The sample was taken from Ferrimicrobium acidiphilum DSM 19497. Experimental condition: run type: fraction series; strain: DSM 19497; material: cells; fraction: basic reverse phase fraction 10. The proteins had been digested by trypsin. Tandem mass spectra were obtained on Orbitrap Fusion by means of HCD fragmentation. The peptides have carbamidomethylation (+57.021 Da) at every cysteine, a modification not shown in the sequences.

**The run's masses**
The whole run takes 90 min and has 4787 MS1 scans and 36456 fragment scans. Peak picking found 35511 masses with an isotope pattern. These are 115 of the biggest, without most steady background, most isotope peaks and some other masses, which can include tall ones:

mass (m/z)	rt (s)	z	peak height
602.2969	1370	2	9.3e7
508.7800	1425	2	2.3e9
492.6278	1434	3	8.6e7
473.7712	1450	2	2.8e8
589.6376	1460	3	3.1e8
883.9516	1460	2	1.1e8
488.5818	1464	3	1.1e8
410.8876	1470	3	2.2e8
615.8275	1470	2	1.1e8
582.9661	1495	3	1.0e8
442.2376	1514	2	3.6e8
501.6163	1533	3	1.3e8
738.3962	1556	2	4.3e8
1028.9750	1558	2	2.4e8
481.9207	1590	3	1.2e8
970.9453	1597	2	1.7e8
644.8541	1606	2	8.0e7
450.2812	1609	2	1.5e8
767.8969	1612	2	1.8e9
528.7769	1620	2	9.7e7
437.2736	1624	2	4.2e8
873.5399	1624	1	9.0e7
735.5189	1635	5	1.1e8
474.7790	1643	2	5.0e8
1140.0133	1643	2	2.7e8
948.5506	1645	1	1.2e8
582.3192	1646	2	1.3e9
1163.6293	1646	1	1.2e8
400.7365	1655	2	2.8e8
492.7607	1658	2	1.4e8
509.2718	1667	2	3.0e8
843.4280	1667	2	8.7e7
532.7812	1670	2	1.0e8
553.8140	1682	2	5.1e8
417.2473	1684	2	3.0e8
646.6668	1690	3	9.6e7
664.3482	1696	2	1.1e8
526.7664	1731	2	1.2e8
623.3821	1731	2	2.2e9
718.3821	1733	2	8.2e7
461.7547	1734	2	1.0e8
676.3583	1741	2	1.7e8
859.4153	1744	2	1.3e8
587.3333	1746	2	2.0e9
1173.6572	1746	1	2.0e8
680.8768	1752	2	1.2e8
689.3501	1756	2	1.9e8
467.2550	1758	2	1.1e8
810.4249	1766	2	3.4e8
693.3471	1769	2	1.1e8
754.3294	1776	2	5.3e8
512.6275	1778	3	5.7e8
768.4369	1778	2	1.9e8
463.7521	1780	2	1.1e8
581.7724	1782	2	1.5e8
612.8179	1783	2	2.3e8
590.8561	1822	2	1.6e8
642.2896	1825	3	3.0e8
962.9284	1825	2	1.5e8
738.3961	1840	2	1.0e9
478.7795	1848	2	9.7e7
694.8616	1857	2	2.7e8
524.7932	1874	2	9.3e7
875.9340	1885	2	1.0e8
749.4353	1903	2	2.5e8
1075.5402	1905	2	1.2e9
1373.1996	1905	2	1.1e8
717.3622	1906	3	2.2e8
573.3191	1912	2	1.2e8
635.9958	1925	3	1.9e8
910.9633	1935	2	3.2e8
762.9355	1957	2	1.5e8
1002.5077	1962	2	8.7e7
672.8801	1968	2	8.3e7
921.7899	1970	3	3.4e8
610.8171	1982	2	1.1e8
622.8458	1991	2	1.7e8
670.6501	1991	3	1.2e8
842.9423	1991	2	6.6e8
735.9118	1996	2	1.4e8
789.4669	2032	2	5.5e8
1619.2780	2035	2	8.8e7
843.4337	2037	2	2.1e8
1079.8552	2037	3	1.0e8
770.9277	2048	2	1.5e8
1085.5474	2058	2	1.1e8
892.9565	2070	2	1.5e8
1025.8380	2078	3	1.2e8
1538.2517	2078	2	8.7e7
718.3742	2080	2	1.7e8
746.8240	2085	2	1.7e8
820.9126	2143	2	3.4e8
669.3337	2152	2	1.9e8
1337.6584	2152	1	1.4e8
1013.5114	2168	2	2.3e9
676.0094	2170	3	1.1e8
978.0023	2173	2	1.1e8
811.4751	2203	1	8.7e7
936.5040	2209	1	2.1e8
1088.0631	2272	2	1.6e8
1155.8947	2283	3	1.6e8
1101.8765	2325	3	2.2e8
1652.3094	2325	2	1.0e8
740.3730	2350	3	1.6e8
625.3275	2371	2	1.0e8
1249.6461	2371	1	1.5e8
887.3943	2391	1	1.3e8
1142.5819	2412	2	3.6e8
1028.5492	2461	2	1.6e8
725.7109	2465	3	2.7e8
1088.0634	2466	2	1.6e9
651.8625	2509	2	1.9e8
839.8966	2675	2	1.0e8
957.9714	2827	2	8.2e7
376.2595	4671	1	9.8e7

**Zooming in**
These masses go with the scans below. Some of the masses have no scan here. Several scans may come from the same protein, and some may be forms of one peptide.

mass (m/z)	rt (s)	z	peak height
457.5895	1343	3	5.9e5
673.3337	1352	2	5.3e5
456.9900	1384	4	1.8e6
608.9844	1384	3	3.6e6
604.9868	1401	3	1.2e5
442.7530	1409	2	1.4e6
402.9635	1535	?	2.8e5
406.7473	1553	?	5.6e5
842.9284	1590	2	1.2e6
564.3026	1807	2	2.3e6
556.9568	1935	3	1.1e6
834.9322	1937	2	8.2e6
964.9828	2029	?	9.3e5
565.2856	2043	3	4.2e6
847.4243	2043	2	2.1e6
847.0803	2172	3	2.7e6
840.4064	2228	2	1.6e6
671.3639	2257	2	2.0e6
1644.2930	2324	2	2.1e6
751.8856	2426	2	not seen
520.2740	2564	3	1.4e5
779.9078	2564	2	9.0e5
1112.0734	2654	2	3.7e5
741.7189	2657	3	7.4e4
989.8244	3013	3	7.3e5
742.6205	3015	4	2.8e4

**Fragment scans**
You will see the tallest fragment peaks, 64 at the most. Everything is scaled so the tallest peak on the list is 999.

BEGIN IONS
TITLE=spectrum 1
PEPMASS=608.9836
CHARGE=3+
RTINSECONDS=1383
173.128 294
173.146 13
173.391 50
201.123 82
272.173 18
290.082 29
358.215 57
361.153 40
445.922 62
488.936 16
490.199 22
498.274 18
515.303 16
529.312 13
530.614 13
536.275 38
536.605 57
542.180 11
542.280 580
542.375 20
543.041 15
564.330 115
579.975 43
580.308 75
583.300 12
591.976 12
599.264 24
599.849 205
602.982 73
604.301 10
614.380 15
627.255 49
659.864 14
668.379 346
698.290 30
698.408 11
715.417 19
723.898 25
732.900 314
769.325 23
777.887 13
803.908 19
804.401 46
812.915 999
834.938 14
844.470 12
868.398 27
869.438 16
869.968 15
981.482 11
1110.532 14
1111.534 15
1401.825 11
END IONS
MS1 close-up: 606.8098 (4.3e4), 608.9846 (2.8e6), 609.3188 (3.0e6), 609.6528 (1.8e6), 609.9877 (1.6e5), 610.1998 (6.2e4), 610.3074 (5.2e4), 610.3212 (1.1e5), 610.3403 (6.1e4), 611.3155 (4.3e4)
Leading candidate: SICEHAAVIETVSRPR, 0.99
Matched peaks:
173.128 → a(2)
201.123 → b(2)
272.173 → y(2)
290.082 → int(CE)
358.215 → y(6)++
361.153 → b(3)
488.936 → y(13)+++
490.199 → b(4)
498.274 → y(4)-NH3
515.303 → y(4)
542.280 → y(14)+++
564.330 → y(10)++
579.975 → y(15)+++
580.308 → y(15)+++ 13C
599.264 → a(5)
599.849 → y(11)++
602.982 → prec-H2O+++
614.380 → y(5)
627.255 → b(5)
659.864 → y(12)-NH3++
668.379 → y(12)++
698.290 → b(6)
715.417 → y(6)
723.898 → y(13)-H2O++
732.900 → y(13)++
769.325 → b(7)
803.908 → y(14)-H2O++
804.401 → y(14)-NH3++
812.915 → y(14)++
844.470 → y(7)
868.398 → b(8)
981.482 → b(9)
1110.532 → b(10)
1111.534 → b(10) 13C

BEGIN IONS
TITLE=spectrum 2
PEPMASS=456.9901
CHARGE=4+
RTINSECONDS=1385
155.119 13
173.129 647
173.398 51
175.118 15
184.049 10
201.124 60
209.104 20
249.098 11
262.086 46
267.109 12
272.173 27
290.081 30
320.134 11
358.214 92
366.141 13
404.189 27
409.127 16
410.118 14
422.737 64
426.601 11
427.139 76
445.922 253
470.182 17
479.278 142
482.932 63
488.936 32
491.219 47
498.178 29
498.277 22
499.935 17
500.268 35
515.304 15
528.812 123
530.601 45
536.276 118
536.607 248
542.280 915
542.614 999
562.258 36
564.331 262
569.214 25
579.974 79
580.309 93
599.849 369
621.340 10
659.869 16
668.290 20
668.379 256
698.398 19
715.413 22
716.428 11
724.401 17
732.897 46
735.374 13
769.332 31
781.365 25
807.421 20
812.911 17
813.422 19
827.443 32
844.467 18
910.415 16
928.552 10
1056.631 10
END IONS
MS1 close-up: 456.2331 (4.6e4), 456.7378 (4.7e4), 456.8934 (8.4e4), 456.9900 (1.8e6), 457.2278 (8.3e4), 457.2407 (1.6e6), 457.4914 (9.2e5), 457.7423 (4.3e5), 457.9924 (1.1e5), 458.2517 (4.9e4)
Same neutral mass as scan 1, at another charge and at about the same time. The peaks in common include scan 1's y(10)++, y(11)++, y(12)++, y(13)++, y(13)+++, y(14)++, y(14)+++ and y(15)+++.
Leading candidate: SICEHAAVIETVSRPR, 0.99
Matched peaks:
173.129 → a(2)
175.118 → y(1)
201.124 → b(2)
209.104 → int(HA)
249.098 → int(EH-H2O)
262.086 → int(CE-CO)
267.109 → int(EH)
272.173 → y(2)
290.081 → int(CE)
358.214 → y(6)++
409.127 → int(CEH-H2O)
422.737 → y(7)++
427.139 → int(CEH)
445.922 → y(12)+++
479.278 → y(8)++
488.936 → y(13)+++
498.178 → int(CEHA)
498.277 → y(4)-NH3
515.304 → y(4)
528.812 → y(9)++
542.280 → y(14)+++
542.614 → y(14)+++ 13C
564.331 → y(10)++
579.974 → y(15)+++
580.309 → y(15)+++ 13C
599.849 → y(11)++
659.869 → y(12)-NH3++
668.379 → y(12)++
698.398 → y(6)-NH3
732.897 → y(13)++
769.332 → b(7)
812.911 → y(14)++
827.443 → y(7)-NH3
844.467 → y(7)

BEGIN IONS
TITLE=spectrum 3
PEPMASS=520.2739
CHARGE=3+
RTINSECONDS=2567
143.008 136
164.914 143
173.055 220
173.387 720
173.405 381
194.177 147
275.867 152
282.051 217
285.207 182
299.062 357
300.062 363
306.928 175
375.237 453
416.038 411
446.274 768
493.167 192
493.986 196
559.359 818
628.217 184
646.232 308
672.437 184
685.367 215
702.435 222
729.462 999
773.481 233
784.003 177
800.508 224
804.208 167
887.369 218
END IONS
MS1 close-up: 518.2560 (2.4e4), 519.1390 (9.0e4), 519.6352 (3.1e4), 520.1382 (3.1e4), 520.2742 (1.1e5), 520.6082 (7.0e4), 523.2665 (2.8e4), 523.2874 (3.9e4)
Leading candidate: N(+0.98)GADASEIAGLLALSR, 0.95
Matched peaks:
173.055 → b(2)
375.237 → y(3)
446.274 → y(4)
559.359 → y(5)
628.217 → b(7)-H2O
646.232 → b(7)
672.437 → y(6)
685.367 → y(14)-NH3++
729.462 → y(7)
800.508 → y(8)
887.369 → b(10)

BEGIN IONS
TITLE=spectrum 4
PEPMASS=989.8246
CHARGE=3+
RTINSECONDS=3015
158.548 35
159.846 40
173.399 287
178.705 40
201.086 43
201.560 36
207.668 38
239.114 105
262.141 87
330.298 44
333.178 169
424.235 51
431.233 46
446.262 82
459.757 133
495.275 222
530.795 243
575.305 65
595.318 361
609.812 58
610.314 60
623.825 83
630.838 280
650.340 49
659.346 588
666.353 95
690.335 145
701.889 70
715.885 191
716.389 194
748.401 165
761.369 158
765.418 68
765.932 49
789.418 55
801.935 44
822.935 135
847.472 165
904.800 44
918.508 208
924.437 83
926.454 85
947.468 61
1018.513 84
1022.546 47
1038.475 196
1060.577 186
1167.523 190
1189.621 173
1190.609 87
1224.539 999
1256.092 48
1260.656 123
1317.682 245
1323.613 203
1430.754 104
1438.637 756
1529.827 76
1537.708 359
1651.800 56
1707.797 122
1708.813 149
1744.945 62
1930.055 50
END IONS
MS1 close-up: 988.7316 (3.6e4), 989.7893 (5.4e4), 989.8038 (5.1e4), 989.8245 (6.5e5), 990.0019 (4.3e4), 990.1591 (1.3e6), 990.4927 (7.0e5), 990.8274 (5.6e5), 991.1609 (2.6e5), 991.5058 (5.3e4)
Leading candidate: THPIEAVVAAAEAGLVDVGENYADELADK, 0.99
Matched peaks:
201.086 → int(EA)
239.114 → b(2)
262.141 → y(2)
333.178 → y(3)
424.235 → b(8)++
446.262 → y(4)
459.757 → b(9)++
495.275 → b(10)++
530.795 → b(11)++
575.305 → y(5)
595.318 → b(12)++
630.838 → b(13)++
650.340 → b(14)-H2O++
659.346 → b(14)++
690.335 → y(6)
715.885 → b(15)++
716.389 → b(15)++ 13C
748.401 → b(7)
761.369 → y(7)
765.418 → b(16)++
822.935 → b(17)++
847.472 → b(8)
918.508 → b(9)
924.437 → y(8)
1038.475 → y(9)
1060.577 → b(11)
1167.523 → y(10)
1189.621 → b(12)
1224.539 → y(11)
1260.656 → b(13)
1317.682 → b(14)
1323.613 → y(12)
1430.754 → b(15)
1438.637 → y(13)
1529.827 → b(16)
1537.708 → y(14)
1707.797 → y(16)
1708.813 → y(16) 13C

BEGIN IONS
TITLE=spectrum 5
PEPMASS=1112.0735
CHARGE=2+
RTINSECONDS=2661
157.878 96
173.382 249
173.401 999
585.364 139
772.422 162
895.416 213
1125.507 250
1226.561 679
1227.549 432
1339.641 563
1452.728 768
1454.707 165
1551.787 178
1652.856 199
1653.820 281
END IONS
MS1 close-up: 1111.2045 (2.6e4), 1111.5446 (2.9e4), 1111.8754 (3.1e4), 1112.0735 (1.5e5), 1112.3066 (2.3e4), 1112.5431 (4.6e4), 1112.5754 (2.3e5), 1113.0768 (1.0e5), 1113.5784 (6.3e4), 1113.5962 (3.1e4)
Leading candidate: LLADGTTVLLTTQ(+0.98)YLEEADR, 0.90
Matched peaks:
895.416 → y(7)
1125.507 → y(9)
1226.561 → y(10)
1339.641 → y(11)
1452.728 → y(12)
1551.787 → y(13)
1652.856 → y(14)

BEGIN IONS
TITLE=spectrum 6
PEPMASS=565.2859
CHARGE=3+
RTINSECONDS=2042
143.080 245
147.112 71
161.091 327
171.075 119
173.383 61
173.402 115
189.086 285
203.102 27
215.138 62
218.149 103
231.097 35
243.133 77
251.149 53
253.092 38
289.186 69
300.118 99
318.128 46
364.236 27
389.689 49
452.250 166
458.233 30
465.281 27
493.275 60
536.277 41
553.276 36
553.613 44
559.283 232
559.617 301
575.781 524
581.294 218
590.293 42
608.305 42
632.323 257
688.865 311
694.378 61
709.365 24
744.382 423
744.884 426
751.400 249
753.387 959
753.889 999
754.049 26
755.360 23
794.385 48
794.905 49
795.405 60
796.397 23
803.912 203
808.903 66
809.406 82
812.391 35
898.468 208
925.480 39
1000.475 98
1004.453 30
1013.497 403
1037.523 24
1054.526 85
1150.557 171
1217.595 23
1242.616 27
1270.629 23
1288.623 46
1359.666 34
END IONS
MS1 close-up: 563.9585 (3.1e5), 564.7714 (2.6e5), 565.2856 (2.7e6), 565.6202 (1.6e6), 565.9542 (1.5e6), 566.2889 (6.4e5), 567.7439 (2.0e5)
Leading candidate: STELLHDFGLEYAAK, 0.99
Matched peaks:
143.080 → int(AA)
147.112 → y(1)
161.091 → a(2)
171.075 → b(2)-H2O
189.086 → b(2)
203.102 → int(TE-CO)
215.138 → int(EL-CO)
218.149 → y(2)
231.097 → int(TE)
243.133 → int(EL)
251.149 → int(LH)
253.092 → int(HD)
289.186 → y(3)
300.118 → b(3)-H2O
318.128 → b(3)
364.236 → int(LLH)
389.689 → b(7)-H2O++
452.250 → y(4)
493.275 → int(ELLH)
536.277 → y(14)+++
559.283 → prec-H2O+++
559.617 → prec-NH3+++
575.781 → y(10)++
581.294 → y(5)
632.323 → y(11)++
688.865 → y(12)++
694.378 → y(6)
744.382 → y(13)-H2O++
744.884 → y(13)-H2O++ 13C
751.400 → y(7)
753.387 → y(13)++
753.889 → y(13)++ 13C
794.905 → y(14)-H2O++
795.405 → y(14)-NH3++
803.912 → y(14)++
898.468 → y(8)
1000.475 → b(9)
1013.497 → y(9)
1150.557 → y(10)

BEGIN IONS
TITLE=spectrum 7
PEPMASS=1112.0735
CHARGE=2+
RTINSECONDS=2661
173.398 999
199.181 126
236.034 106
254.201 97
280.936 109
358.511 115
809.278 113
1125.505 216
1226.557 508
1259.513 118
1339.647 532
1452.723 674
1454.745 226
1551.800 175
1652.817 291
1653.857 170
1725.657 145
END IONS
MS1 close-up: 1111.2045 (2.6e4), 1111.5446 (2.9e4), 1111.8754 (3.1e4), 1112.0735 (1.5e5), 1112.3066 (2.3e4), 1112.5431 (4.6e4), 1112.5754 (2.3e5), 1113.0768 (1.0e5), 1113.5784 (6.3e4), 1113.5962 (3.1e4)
The same precursor as scan 5 and at about the same time. Recurring here: that scan's y(9), y(10), y(11), y(12) and y(13).
Leading candidate: LLADGTTVLLTTQ(+0.98)YLEEADR, 0.75; else other, 0.25
Matched peaks:
199.181 → a(2)
1125.505 → y(9)
1226.557 → y(10)
1339.647 → y(11)
1452.723 → y(12)
1551.800 → y(13)
1652.817 → y(14)

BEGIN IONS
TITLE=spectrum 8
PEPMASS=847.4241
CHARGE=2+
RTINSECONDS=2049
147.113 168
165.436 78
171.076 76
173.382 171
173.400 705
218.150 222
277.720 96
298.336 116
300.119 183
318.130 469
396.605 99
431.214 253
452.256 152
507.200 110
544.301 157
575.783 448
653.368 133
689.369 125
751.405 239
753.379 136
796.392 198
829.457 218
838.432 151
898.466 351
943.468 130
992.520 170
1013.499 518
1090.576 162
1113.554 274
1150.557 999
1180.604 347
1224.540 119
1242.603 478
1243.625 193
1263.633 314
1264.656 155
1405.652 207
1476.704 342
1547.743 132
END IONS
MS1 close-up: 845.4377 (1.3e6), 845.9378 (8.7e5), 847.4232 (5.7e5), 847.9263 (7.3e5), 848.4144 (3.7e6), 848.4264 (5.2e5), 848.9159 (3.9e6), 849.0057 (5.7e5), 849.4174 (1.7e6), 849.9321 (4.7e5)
The same neutral mass as scan 6, at another charge and at about the same time. Shared peaks include that scan's y(2), y(4), y(7), y(8), y(9), y(10), y(10)++ and y(13)++.
Leading candidate: STELLHDFGLEYAAK, 0.99
Matched peaks:
147.113 → y(1)
171.076 → b(2)-H2O
218.150 → y(2)
300.119 → b(3)-H2O
318.130 → b(3)
431.214 → b(4)
452.256 → y(4)
544.301 → b(5)
575.783 → y(10)++
751.405 → y(7)
753.379 → y(13)++
796.392 → b(7)
838.432 → prec-H2O++
898.466 → y(8)
943.468 → b(8)
1013.499 → y(9)
1113.554 → b(10)
1150.557 → y(10)
1242.603 → b(11)
1263.633 → y(11)
1405.652 → b(12)
1476.704 → b(13)
1547.743 → b(14)

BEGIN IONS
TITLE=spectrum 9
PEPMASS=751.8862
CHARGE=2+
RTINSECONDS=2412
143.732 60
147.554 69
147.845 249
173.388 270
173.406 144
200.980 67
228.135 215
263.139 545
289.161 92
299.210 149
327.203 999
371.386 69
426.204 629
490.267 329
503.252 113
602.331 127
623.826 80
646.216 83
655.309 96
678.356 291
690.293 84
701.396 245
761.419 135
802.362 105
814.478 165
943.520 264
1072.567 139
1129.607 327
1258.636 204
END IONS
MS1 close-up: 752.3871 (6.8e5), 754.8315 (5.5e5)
Leading candidate: FPEWEIVVVDGGR, 0.99
Matched peaks:
289.161 → y(3)
503.252 → y(5)
602.331 → y(6)
655.309 → int(PEWEI)
678.356 → y(12)++
701.396 → y(7)
802.362 → b(6)
814.478 → y(8)
943.520 → y(9)
1129.607 → y(10)
1258.636 → y(11)

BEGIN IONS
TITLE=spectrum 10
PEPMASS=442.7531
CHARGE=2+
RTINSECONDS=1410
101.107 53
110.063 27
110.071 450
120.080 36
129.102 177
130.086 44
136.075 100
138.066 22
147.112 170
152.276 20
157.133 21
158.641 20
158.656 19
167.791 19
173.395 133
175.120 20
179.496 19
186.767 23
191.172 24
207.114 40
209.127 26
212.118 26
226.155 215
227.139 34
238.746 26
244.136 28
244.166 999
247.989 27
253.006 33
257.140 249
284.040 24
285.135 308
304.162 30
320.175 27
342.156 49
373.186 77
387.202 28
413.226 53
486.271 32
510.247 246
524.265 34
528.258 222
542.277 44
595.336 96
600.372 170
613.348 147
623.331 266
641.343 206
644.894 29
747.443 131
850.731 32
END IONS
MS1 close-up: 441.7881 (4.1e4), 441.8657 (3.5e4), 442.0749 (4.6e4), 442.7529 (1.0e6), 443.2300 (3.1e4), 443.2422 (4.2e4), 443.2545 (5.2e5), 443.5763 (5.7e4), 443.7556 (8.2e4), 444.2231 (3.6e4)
Leading candidate: HFGVSIPK, 0.99
Matched peaks:
101.107 → K immonium
110.071 → H immonium
120.080 → F immonium
129.102 → y(1)-H2O
130.086 → y(1)-NH3
147.112 → y(1)
226.155 → y(2)-H2O
227.139 → y(2)-NH3
244.166 → y(2)
257.140 → a(2)
285.135 → b(2)
342.156 → b(3)
510.247 → b(5)-H2O
528.258 → b(5)
600.372 → y(6)
613.348 → a(6)
623.331 → b(6)-H2O
641.343 → b(6)
747.443 → y(7)

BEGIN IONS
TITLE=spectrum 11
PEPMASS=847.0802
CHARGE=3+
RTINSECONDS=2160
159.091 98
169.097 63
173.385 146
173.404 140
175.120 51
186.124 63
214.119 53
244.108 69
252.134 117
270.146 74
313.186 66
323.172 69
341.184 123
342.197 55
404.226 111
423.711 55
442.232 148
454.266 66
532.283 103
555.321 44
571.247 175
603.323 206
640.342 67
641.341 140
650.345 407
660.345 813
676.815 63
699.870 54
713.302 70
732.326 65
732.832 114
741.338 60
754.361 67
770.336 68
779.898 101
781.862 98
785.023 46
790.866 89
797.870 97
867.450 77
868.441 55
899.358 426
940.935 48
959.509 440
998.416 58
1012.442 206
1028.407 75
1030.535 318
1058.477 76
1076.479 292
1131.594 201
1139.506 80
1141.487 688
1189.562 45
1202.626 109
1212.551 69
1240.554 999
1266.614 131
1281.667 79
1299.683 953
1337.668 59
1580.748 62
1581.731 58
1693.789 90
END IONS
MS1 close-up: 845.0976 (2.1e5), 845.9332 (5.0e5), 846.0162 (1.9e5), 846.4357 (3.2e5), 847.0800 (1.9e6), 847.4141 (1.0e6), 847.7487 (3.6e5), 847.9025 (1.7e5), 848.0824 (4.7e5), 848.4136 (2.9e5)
Leading candidate: IEHDSMGEIEVPATALWGAQTQR, 0.99
Matched peaks:
159.091 → W immonium
169.097 → int(PA)
175.120 → y(1)
244.108 → int(WG)
252.134 → int(PAT-H2O)
270.146 → int(PAT)
341.184 → int(PATA)
404.226 → y(3)
423.711 → y(7)++
454.266 → int(PATAL)
532.283 → y(4)
571.247 → b(10)++
603.323 → y(5)
641.341 → y(12)-H2O++
650.345 → y(12)++
660.345 → y(6)
781.862 → b(15)-H2O++
790.866 → b(15)++
899.358 → b(8)
959.509 → y(8)
1012.442 → b(9)
1131.594 → y(10)
1141.487 → b(10)
1202.626 → y(11)
1212.551 → a(11)
1240.554 → b(11)
1281.667 → y(12)-H2O
1299.683 → y(12)

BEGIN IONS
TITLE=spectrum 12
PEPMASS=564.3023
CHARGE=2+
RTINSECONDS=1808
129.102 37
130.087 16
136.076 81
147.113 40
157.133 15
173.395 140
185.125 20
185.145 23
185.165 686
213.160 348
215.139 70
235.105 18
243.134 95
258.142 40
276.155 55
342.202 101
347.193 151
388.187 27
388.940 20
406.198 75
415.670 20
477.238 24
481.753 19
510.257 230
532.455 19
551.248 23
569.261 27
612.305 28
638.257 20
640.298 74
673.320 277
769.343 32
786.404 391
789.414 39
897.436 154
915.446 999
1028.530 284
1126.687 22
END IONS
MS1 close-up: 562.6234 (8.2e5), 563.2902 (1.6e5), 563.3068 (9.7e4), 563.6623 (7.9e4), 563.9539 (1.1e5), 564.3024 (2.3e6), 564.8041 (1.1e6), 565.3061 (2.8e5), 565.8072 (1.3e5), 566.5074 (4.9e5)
Leading candidate: VLELYYAEK, 0.99
Matched peaks:
129.102 → y(1)-H2O
130.087 → y(1)-NH3
136.076 → Y immonium
147.113 → y(1)
185.165 → a(2)
213.160 → b(2)
215.139 → int(LE-CO)
243.134 → int(LE)
258.142 → y(2)-H2O
276.155 → y(2)
342.202 → b(3)
347.193 → y(3)
388.187 → int(ELY-H2O)
406.198 → int(ELY)
510.257 → y(4)
569.261 → int(ELYY)
673.320 → y(5)
786.404 → y(6)
897.436 → y(7)-H2O
915.446 → y(7)
1028.530 → y(8)

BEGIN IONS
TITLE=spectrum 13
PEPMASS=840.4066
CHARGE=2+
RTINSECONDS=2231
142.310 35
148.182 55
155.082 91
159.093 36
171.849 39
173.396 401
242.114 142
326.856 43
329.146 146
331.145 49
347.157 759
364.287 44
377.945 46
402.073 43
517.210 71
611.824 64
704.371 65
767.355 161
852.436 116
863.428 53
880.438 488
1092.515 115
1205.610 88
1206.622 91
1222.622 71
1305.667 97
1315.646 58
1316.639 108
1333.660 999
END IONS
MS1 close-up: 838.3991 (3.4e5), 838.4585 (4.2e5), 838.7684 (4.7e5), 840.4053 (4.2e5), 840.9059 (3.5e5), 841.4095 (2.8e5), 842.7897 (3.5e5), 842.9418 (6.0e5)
Leading candidate: CGLGEIHLPDLQPGSS, 0.90
Matched peaks:
155.082 → int(PG)
242.114 → int(PGS)
329.146 → y(4)-H2O
331.145 → b(3)
347.157 → y(4)
517.210 → b(5)
767.355 → b(7)
880.438 → b(8)
1092.515 → b(10)
1205.610 → b(11)
1206.622 → b(11) 13C
1305.667 → a(12)
1315.646 → b(12)-H2O
1316.639 → b(12)-NH3
1333.660 → b(12)

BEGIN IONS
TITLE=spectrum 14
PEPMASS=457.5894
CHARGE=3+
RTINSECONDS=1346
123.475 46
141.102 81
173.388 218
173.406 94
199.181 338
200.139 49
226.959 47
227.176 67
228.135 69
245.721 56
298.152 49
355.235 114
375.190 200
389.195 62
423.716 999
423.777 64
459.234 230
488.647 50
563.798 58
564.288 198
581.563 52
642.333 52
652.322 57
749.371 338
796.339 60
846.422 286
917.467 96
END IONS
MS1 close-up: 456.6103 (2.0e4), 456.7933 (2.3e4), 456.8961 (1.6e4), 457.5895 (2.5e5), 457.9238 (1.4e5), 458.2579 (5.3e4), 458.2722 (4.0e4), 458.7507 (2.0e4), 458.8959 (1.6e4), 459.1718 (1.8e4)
Leading candidate: LIQVAPPGHPEGR, 0.99
Matched peaks:
199.181 → a(2)
200.139 → int(QV-CO)
227.176 → b(2)
228.135 → int(QV)
298.152 → y(5)++
355.235 → b(3)
375.190 → y(7)++
389.195 → int(PPGH)
423.716 → y(8)++
459.234 → y(9)++
563.798 → y(11)-H2O++
564.288 → y(11)-NH3++
652.322 → y(6)
749.371 → y(7)
846.422 → y(8)
917.467 → y(9)

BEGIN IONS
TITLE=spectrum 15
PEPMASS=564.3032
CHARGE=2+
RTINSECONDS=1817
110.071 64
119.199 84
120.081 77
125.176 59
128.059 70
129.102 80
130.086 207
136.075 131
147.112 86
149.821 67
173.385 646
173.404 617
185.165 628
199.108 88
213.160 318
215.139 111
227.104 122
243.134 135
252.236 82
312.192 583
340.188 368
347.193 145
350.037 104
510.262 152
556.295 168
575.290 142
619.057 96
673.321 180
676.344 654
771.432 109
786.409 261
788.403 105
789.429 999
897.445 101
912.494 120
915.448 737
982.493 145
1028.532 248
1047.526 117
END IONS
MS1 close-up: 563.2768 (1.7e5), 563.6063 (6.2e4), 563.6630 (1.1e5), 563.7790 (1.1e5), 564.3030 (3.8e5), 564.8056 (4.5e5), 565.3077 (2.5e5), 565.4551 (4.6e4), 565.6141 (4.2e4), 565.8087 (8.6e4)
Same precursor as scan 12 and at about the same time. Shared peaks include scan 12's b(2), y(1), y(3), y(4), y(5), y(6), y(7) and y(8).
Leading candidate: VLELYYAEK, 0.99
Matched peaks:
129.102 → y(1)-H2O
130.086 → y(1)-NH3
136.075 → Y immonium
147.112 → y(1)
185.165 → a(2)
213.160 → b(2)
347.193 → y(3)
510.262 → y(4)
673.321 → y(5)
786.409 → y(6)
897.445 → y(7)-H2O
915.448 → y(7)
1028.532 → y(8)

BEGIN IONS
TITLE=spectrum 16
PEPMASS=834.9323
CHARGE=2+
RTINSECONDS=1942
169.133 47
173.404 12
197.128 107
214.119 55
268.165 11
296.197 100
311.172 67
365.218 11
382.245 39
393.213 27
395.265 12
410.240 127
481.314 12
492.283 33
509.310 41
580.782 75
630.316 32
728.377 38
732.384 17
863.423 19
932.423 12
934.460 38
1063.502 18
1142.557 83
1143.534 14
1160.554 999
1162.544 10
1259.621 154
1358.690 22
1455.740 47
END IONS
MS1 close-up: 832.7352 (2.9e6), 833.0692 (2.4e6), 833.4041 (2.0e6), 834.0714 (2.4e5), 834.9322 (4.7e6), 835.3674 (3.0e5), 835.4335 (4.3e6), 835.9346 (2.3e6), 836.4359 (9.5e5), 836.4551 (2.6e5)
Leading candidate: VNPVVPEAMCQVVAR, 0.99
Matched peaks:
169.133 → int(PV-CO)
197.128 → int(PV)
214.119 → b(2)
296.197 → int(PVV)
311.172 → b(3)
382.245 → a(4)
393.213 → b(4)-NH3
410.240 → b(4)
481.314 → a(5)
492.283 → b(5)-NH3
509.310 → b(5)
580.782 → y(10)++
630.316 → y(11)++
728.377 → y(13)++
732.384 → y(6)
863.423 → y(7)
934.460 → y(8)
1063.502 → y(9)
1143.534 → y(10)-NH3
1160.554 → y(10)
1259.621 → y(11)
1358.690 → y(12)
1455.740 → y(13)

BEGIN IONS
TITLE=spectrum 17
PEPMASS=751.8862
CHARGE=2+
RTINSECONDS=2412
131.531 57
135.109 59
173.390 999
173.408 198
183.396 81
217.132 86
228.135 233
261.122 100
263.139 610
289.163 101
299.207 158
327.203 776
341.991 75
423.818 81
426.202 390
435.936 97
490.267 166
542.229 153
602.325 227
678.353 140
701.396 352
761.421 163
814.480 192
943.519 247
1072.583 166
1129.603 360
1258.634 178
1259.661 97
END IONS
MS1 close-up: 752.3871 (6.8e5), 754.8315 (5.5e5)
Same precursor as scan 9 and at about the same time. The peaks in common include that scan's y(3), y(6), y(7), y(8), y(9), y(10), y(11) and y(12)++.
Leading candidate: FPEWEIVVVDGGR, 0.99
Matched peaks:
217.132 → a(2)
289.163 → y(3)
542.229 → int(PEWE)
602.325 → y(6)
678.353 → y(12)++
701.396 → y(7)
814.480 → y(8)
943.519 → y(9)
1129.603 → y(10)
1258.634 → y(11)

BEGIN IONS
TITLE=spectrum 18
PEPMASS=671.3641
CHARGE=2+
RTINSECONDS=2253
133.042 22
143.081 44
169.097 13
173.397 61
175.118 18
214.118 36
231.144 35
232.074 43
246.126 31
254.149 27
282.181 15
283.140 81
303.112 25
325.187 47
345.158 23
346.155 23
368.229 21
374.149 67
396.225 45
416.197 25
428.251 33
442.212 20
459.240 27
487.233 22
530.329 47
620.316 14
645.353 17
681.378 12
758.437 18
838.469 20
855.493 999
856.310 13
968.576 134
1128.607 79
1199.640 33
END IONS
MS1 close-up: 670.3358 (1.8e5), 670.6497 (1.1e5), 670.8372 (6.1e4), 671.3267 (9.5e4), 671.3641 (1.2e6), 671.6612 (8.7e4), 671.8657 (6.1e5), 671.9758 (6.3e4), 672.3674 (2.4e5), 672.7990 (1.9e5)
Leading candidate: AAACIPLDLLER, 0.99
Matched peaks:
133.042 → C(cam) immonium
143.081 → b(2)
175.118 → y(1)
214.118 → b(3)
232.074 → int(AC)
303.112 → int(AAC)
345.158 → int(ACI)
346.155 → a(4)
374.149 → b(4)
416.197 → int(AACI)
428.251 → y(7)++
442.212 → int(ACIP)
459.240 → a(5)
487.233 → b(5)
530.329 → y(4)
645.353 → y(5)
681.378 → int(PLDLLE)
758.437 → y(6)
838.469 → y(7)-NH3
855.493 → y(7)
968.576 → y(8)
1128.607 → y(9)
1199.640 → y(10)

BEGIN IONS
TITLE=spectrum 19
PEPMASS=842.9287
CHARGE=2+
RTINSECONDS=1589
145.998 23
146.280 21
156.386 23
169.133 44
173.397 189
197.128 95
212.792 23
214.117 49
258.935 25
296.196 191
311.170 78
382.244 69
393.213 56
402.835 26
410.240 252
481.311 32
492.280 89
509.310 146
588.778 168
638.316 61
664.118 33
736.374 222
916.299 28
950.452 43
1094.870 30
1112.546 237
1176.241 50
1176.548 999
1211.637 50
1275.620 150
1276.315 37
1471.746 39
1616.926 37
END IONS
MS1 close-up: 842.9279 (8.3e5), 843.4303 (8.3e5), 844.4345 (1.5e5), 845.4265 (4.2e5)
Against scan 16, this peptide measures about 15.99 Da heavier. Recurring here: scan 16's b(2), b(3), b(4) and b(5). Moved by the same mass, divided by the ion's charge: scan 16's y(8) to 950.452, y(10) to 1176.548, y(10)++ to 588.778, y(11) to 1275.620, y(11)++ to 638.316.
Leading candidate: VNPVVPEAM(+15.99)CQVVAR, 0.90
Matched peaks:
169.133 → int(PV-CO)
197.128 → int(PV)
214.117 → b(2)
296.196 → int(PVV)
311.170 → b(3)
382.244 → a(4)
393.213 → b(4)-NH3
410.240 → b(4)
481.311 → a(5)
492.280 → b(5)-NH3
509.310 → b(5)
588.778 → y(10)++
638.316 → y(11)++
736.374 → y(13)++
950.452 → y(8)
1112.546 → y(10)-CH4SO
1176.548 → y(10)
1275.620 → y(11)
1471.746 → y(13)

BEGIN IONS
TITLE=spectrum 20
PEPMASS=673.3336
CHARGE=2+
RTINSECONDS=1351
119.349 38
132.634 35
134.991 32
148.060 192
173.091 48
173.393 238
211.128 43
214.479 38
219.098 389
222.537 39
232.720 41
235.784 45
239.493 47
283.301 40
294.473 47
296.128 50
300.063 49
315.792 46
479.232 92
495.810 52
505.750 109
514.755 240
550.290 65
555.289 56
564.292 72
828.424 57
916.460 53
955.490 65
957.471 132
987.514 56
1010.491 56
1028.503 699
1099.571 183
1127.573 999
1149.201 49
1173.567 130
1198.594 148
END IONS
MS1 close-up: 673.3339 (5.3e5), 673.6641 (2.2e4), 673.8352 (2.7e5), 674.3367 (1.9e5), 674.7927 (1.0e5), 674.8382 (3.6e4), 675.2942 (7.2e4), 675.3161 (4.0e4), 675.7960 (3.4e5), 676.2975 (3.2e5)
Leading candidate: no reliable match

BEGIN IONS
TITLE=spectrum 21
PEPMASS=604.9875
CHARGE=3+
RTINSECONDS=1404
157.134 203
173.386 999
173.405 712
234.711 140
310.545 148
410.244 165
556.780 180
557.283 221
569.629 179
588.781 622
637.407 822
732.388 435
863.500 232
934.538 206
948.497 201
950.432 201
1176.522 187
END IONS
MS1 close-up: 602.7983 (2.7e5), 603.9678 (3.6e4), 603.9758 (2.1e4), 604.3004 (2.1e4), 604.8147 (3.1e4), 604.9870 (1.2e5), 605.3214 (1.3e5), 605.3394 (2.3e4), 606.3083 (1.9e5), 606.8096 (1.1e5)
Leading candidate: KVNPVVPEAM(+15.99)CQVVAR, 0.90
Matched peaks:
410.244 → int(VNPV)
556.780 → y(10)-CH4SO++
557.283 → y(10)-CH4SO++ 13C
588.781 → y(10)++
637.407 → b(6)
732.388 → y(6)
863.500 → b(8)
934.538 → b(9)

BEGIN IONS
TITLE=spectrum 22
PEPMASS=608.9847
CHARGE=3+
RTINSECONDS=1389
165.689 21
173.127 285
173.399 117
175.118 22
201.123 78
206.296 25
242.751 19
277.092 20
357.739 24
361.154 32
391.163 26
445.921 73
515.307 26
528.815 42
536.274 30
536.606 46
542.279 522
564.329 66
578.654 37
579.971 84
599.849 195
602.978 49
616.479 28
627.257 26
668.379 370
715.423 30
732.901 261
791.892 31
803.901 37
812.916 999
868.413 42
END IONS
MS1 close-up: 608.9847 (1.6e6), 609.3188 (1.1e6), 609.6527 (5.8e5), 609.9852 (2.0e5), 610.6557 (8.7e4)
Same neutral mass as scan 2, at another charge and at about the same time. Shared peaks include that scan's y(9)++, y(10)++, y(11)++, y(12)++, y(13)++, y(14)++, y(14)+++ and y(15)+++.
Leading candidate: SICEHAAVIETVSRPR, 0.99
Matched peaks:
173.127 → a(2)
175.118 → y(1)
201.123 → b(2)
361.154 → b(3)
515.307 → y(4)
528.815 → y(9)++
542.279 → y(14)+++
564.329 → y(10)++
579.971 → y(15)+++
599.849 → y(11)++
602.978 → prec-H2O+++
627.257 → b(5)
668.379 → y(12)++
715.423 → y(6)
732.901 → y(13)++
803.901 → y(14)-H2O++
812.916 → y(14)++

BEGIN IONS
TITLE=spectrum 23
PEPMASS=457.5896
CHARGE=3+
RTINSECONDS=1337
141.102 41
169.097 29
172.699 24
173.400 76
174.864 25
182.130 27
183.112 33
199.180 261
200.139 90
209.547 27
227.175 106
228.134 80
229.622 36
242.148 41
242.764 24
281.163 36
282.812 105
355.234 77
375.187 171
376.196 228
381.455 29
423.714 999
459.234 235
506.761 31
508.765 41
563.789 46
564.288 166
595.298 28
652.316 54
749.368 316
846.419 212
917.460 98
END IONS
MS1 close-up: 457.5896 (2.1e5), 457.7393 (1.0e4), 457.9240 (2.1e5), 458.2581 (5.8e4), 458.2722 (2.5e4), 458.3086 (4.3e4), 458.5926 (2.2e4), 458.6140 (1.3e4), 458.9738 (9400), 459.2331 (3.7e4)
Same precursor as scan 14 and at about the same time. Recurring here: that scan's b(3), y(6), y(7), y(7)++, y(8), y(8)++, y(9) and y(9)++.
Leading candidate: LIQVAPPGHPEGR, 0.99
Matched peaks:
141.102 → int(AP-CO)
169.097 → int(AP)
199.180 → a(2)
200.139 → int(QV-CO)
227.175 → b(2)
228.134 → int(QV)
229.622 → y(4)++
242.148 → int(IQ)
355.234 → b(3)
375.187 → y(7)++
423.714 → y(8)++
459.234 → y(9)++
508.765 → y(10)++
563.789 → y(11)-H2O++
564.288 → y(11)-NH3++
595.298 → y(5)
652.316 → y(6)
749.368 → y(7)
846.419 → y(8)
917.460 → y(9)

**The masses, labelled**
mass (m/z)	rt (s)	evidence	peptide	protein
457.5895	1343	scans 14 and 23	LIQVAPPGHPEGR	Alanine racemase N-terminal domain-containing protein (A0A0D8FTM9)
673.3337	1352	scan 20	unlabelled	-
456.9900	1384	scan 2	SICEHAAVIETVSRPR	Alanine racemase N-terminal domain-containing protein (A0A0D8FTM9)
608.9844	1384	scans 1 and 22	SICEHAAVIETVSRPR	Alanine racemase N-terminal domain-containing protein (A0A0D8FTM9)
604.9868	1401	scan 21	KVNPVVPEAM(+15.99)CQVVAR	fumC
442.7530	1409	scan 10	HFGVSIPK	uvrC
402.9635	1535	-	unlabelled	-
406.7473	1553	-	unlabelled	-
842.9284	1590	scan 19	VNPVVPEAM(+15.99)CQVVAR	fumC
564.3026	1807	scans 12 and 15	VLELYYAEK	uvrC
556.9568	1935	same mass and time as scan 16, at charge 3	VNPVVPEAMCQVVAR	fumC
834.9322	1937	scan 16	VNPVVPEAMCQVVAR	fumC
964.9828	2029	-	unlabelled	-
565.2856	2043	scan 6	STELLHDFGLEYAAK	drrA1
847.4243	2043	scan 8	STELLHDFGLEYAAK	drrA1
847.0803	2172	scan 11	IEHDSMGEIEVPATALWGAQTQR	fumC
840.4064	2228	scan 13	CGLGEIHLPDLQPGSS	fumC
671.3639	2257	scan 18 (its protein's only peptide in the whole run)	AAACIPLDLLER	Phthiodiolone/phenolphthiodiolone dimycocerosates ketoreductase (A0A0D8FSH7) (rests on one peptide)
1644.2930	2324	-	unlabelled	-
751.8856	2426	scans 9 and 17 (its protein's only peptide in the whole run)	FPEWEIVVVDGGR	puuB2 (rests on one peptide)
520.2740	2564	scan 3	N(+0.98)GADASEIAGLLALSR	Alanine racemase N-terminal domain-containing protein (A0A0D8FTM9)
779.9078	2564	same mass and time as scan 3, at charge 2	N(+0.98)GADASEIAGLLALSR	Alanine racemase N-terminal domain-containing protein (A0A0D8FTM9)
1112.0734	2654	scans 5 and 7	LLADGTTVLLTTQ(+0.98)YLEEADR	drrA1
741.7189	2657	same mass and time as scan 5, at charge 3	LLADGTTVLLTTQ(+0.98)YLEEADR	drrA1
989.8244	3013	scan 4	THPIEAVVAAAEAGLVDVGENYADELADK	Alanine racemase N-terminal domain-containing protein (A0A0D8FTM9)
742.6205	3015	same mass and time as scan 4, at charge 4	THPIEAVVAAAEAGLVDVGENYADELADK	Alanine racemase N-terminal domain-containing protein (A0A0D8FTM9)

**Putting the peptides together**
- Scans 1, 2, 3, 4, 14, 22 and 23: 4 peptides of Alanine racemase N-terminal domain-containing protein (FEAC_15670, A0A0D8FTM9). These scans cover residues 35-63, 89-104 and 119-147 of its 218 residues.
- Scans 5, 6 and 8: 2 peptides of Daunorubicin/doxorubicin resistance ATP-binding protein DrrA (drrA1, A0A0D8FWB1). These scans cover residues 117-131 and 182-201 of its 318 residues. Scan 7 may belong here too.
- Scans 10, 12 and 15: 2 peptides of UvrABC system protein C (uvrC, A0A0D8FUS6). These scans cover residues 300-308 and 431-438 of its 626 residues.
- Scans 11, 13, 16, 19 and 21: 4 peptides of Fumarate hydratase class II (fumC, A0A0D8FX52). These scans cover residues 7-29, 299-314 and 319-334 of its 461 residues.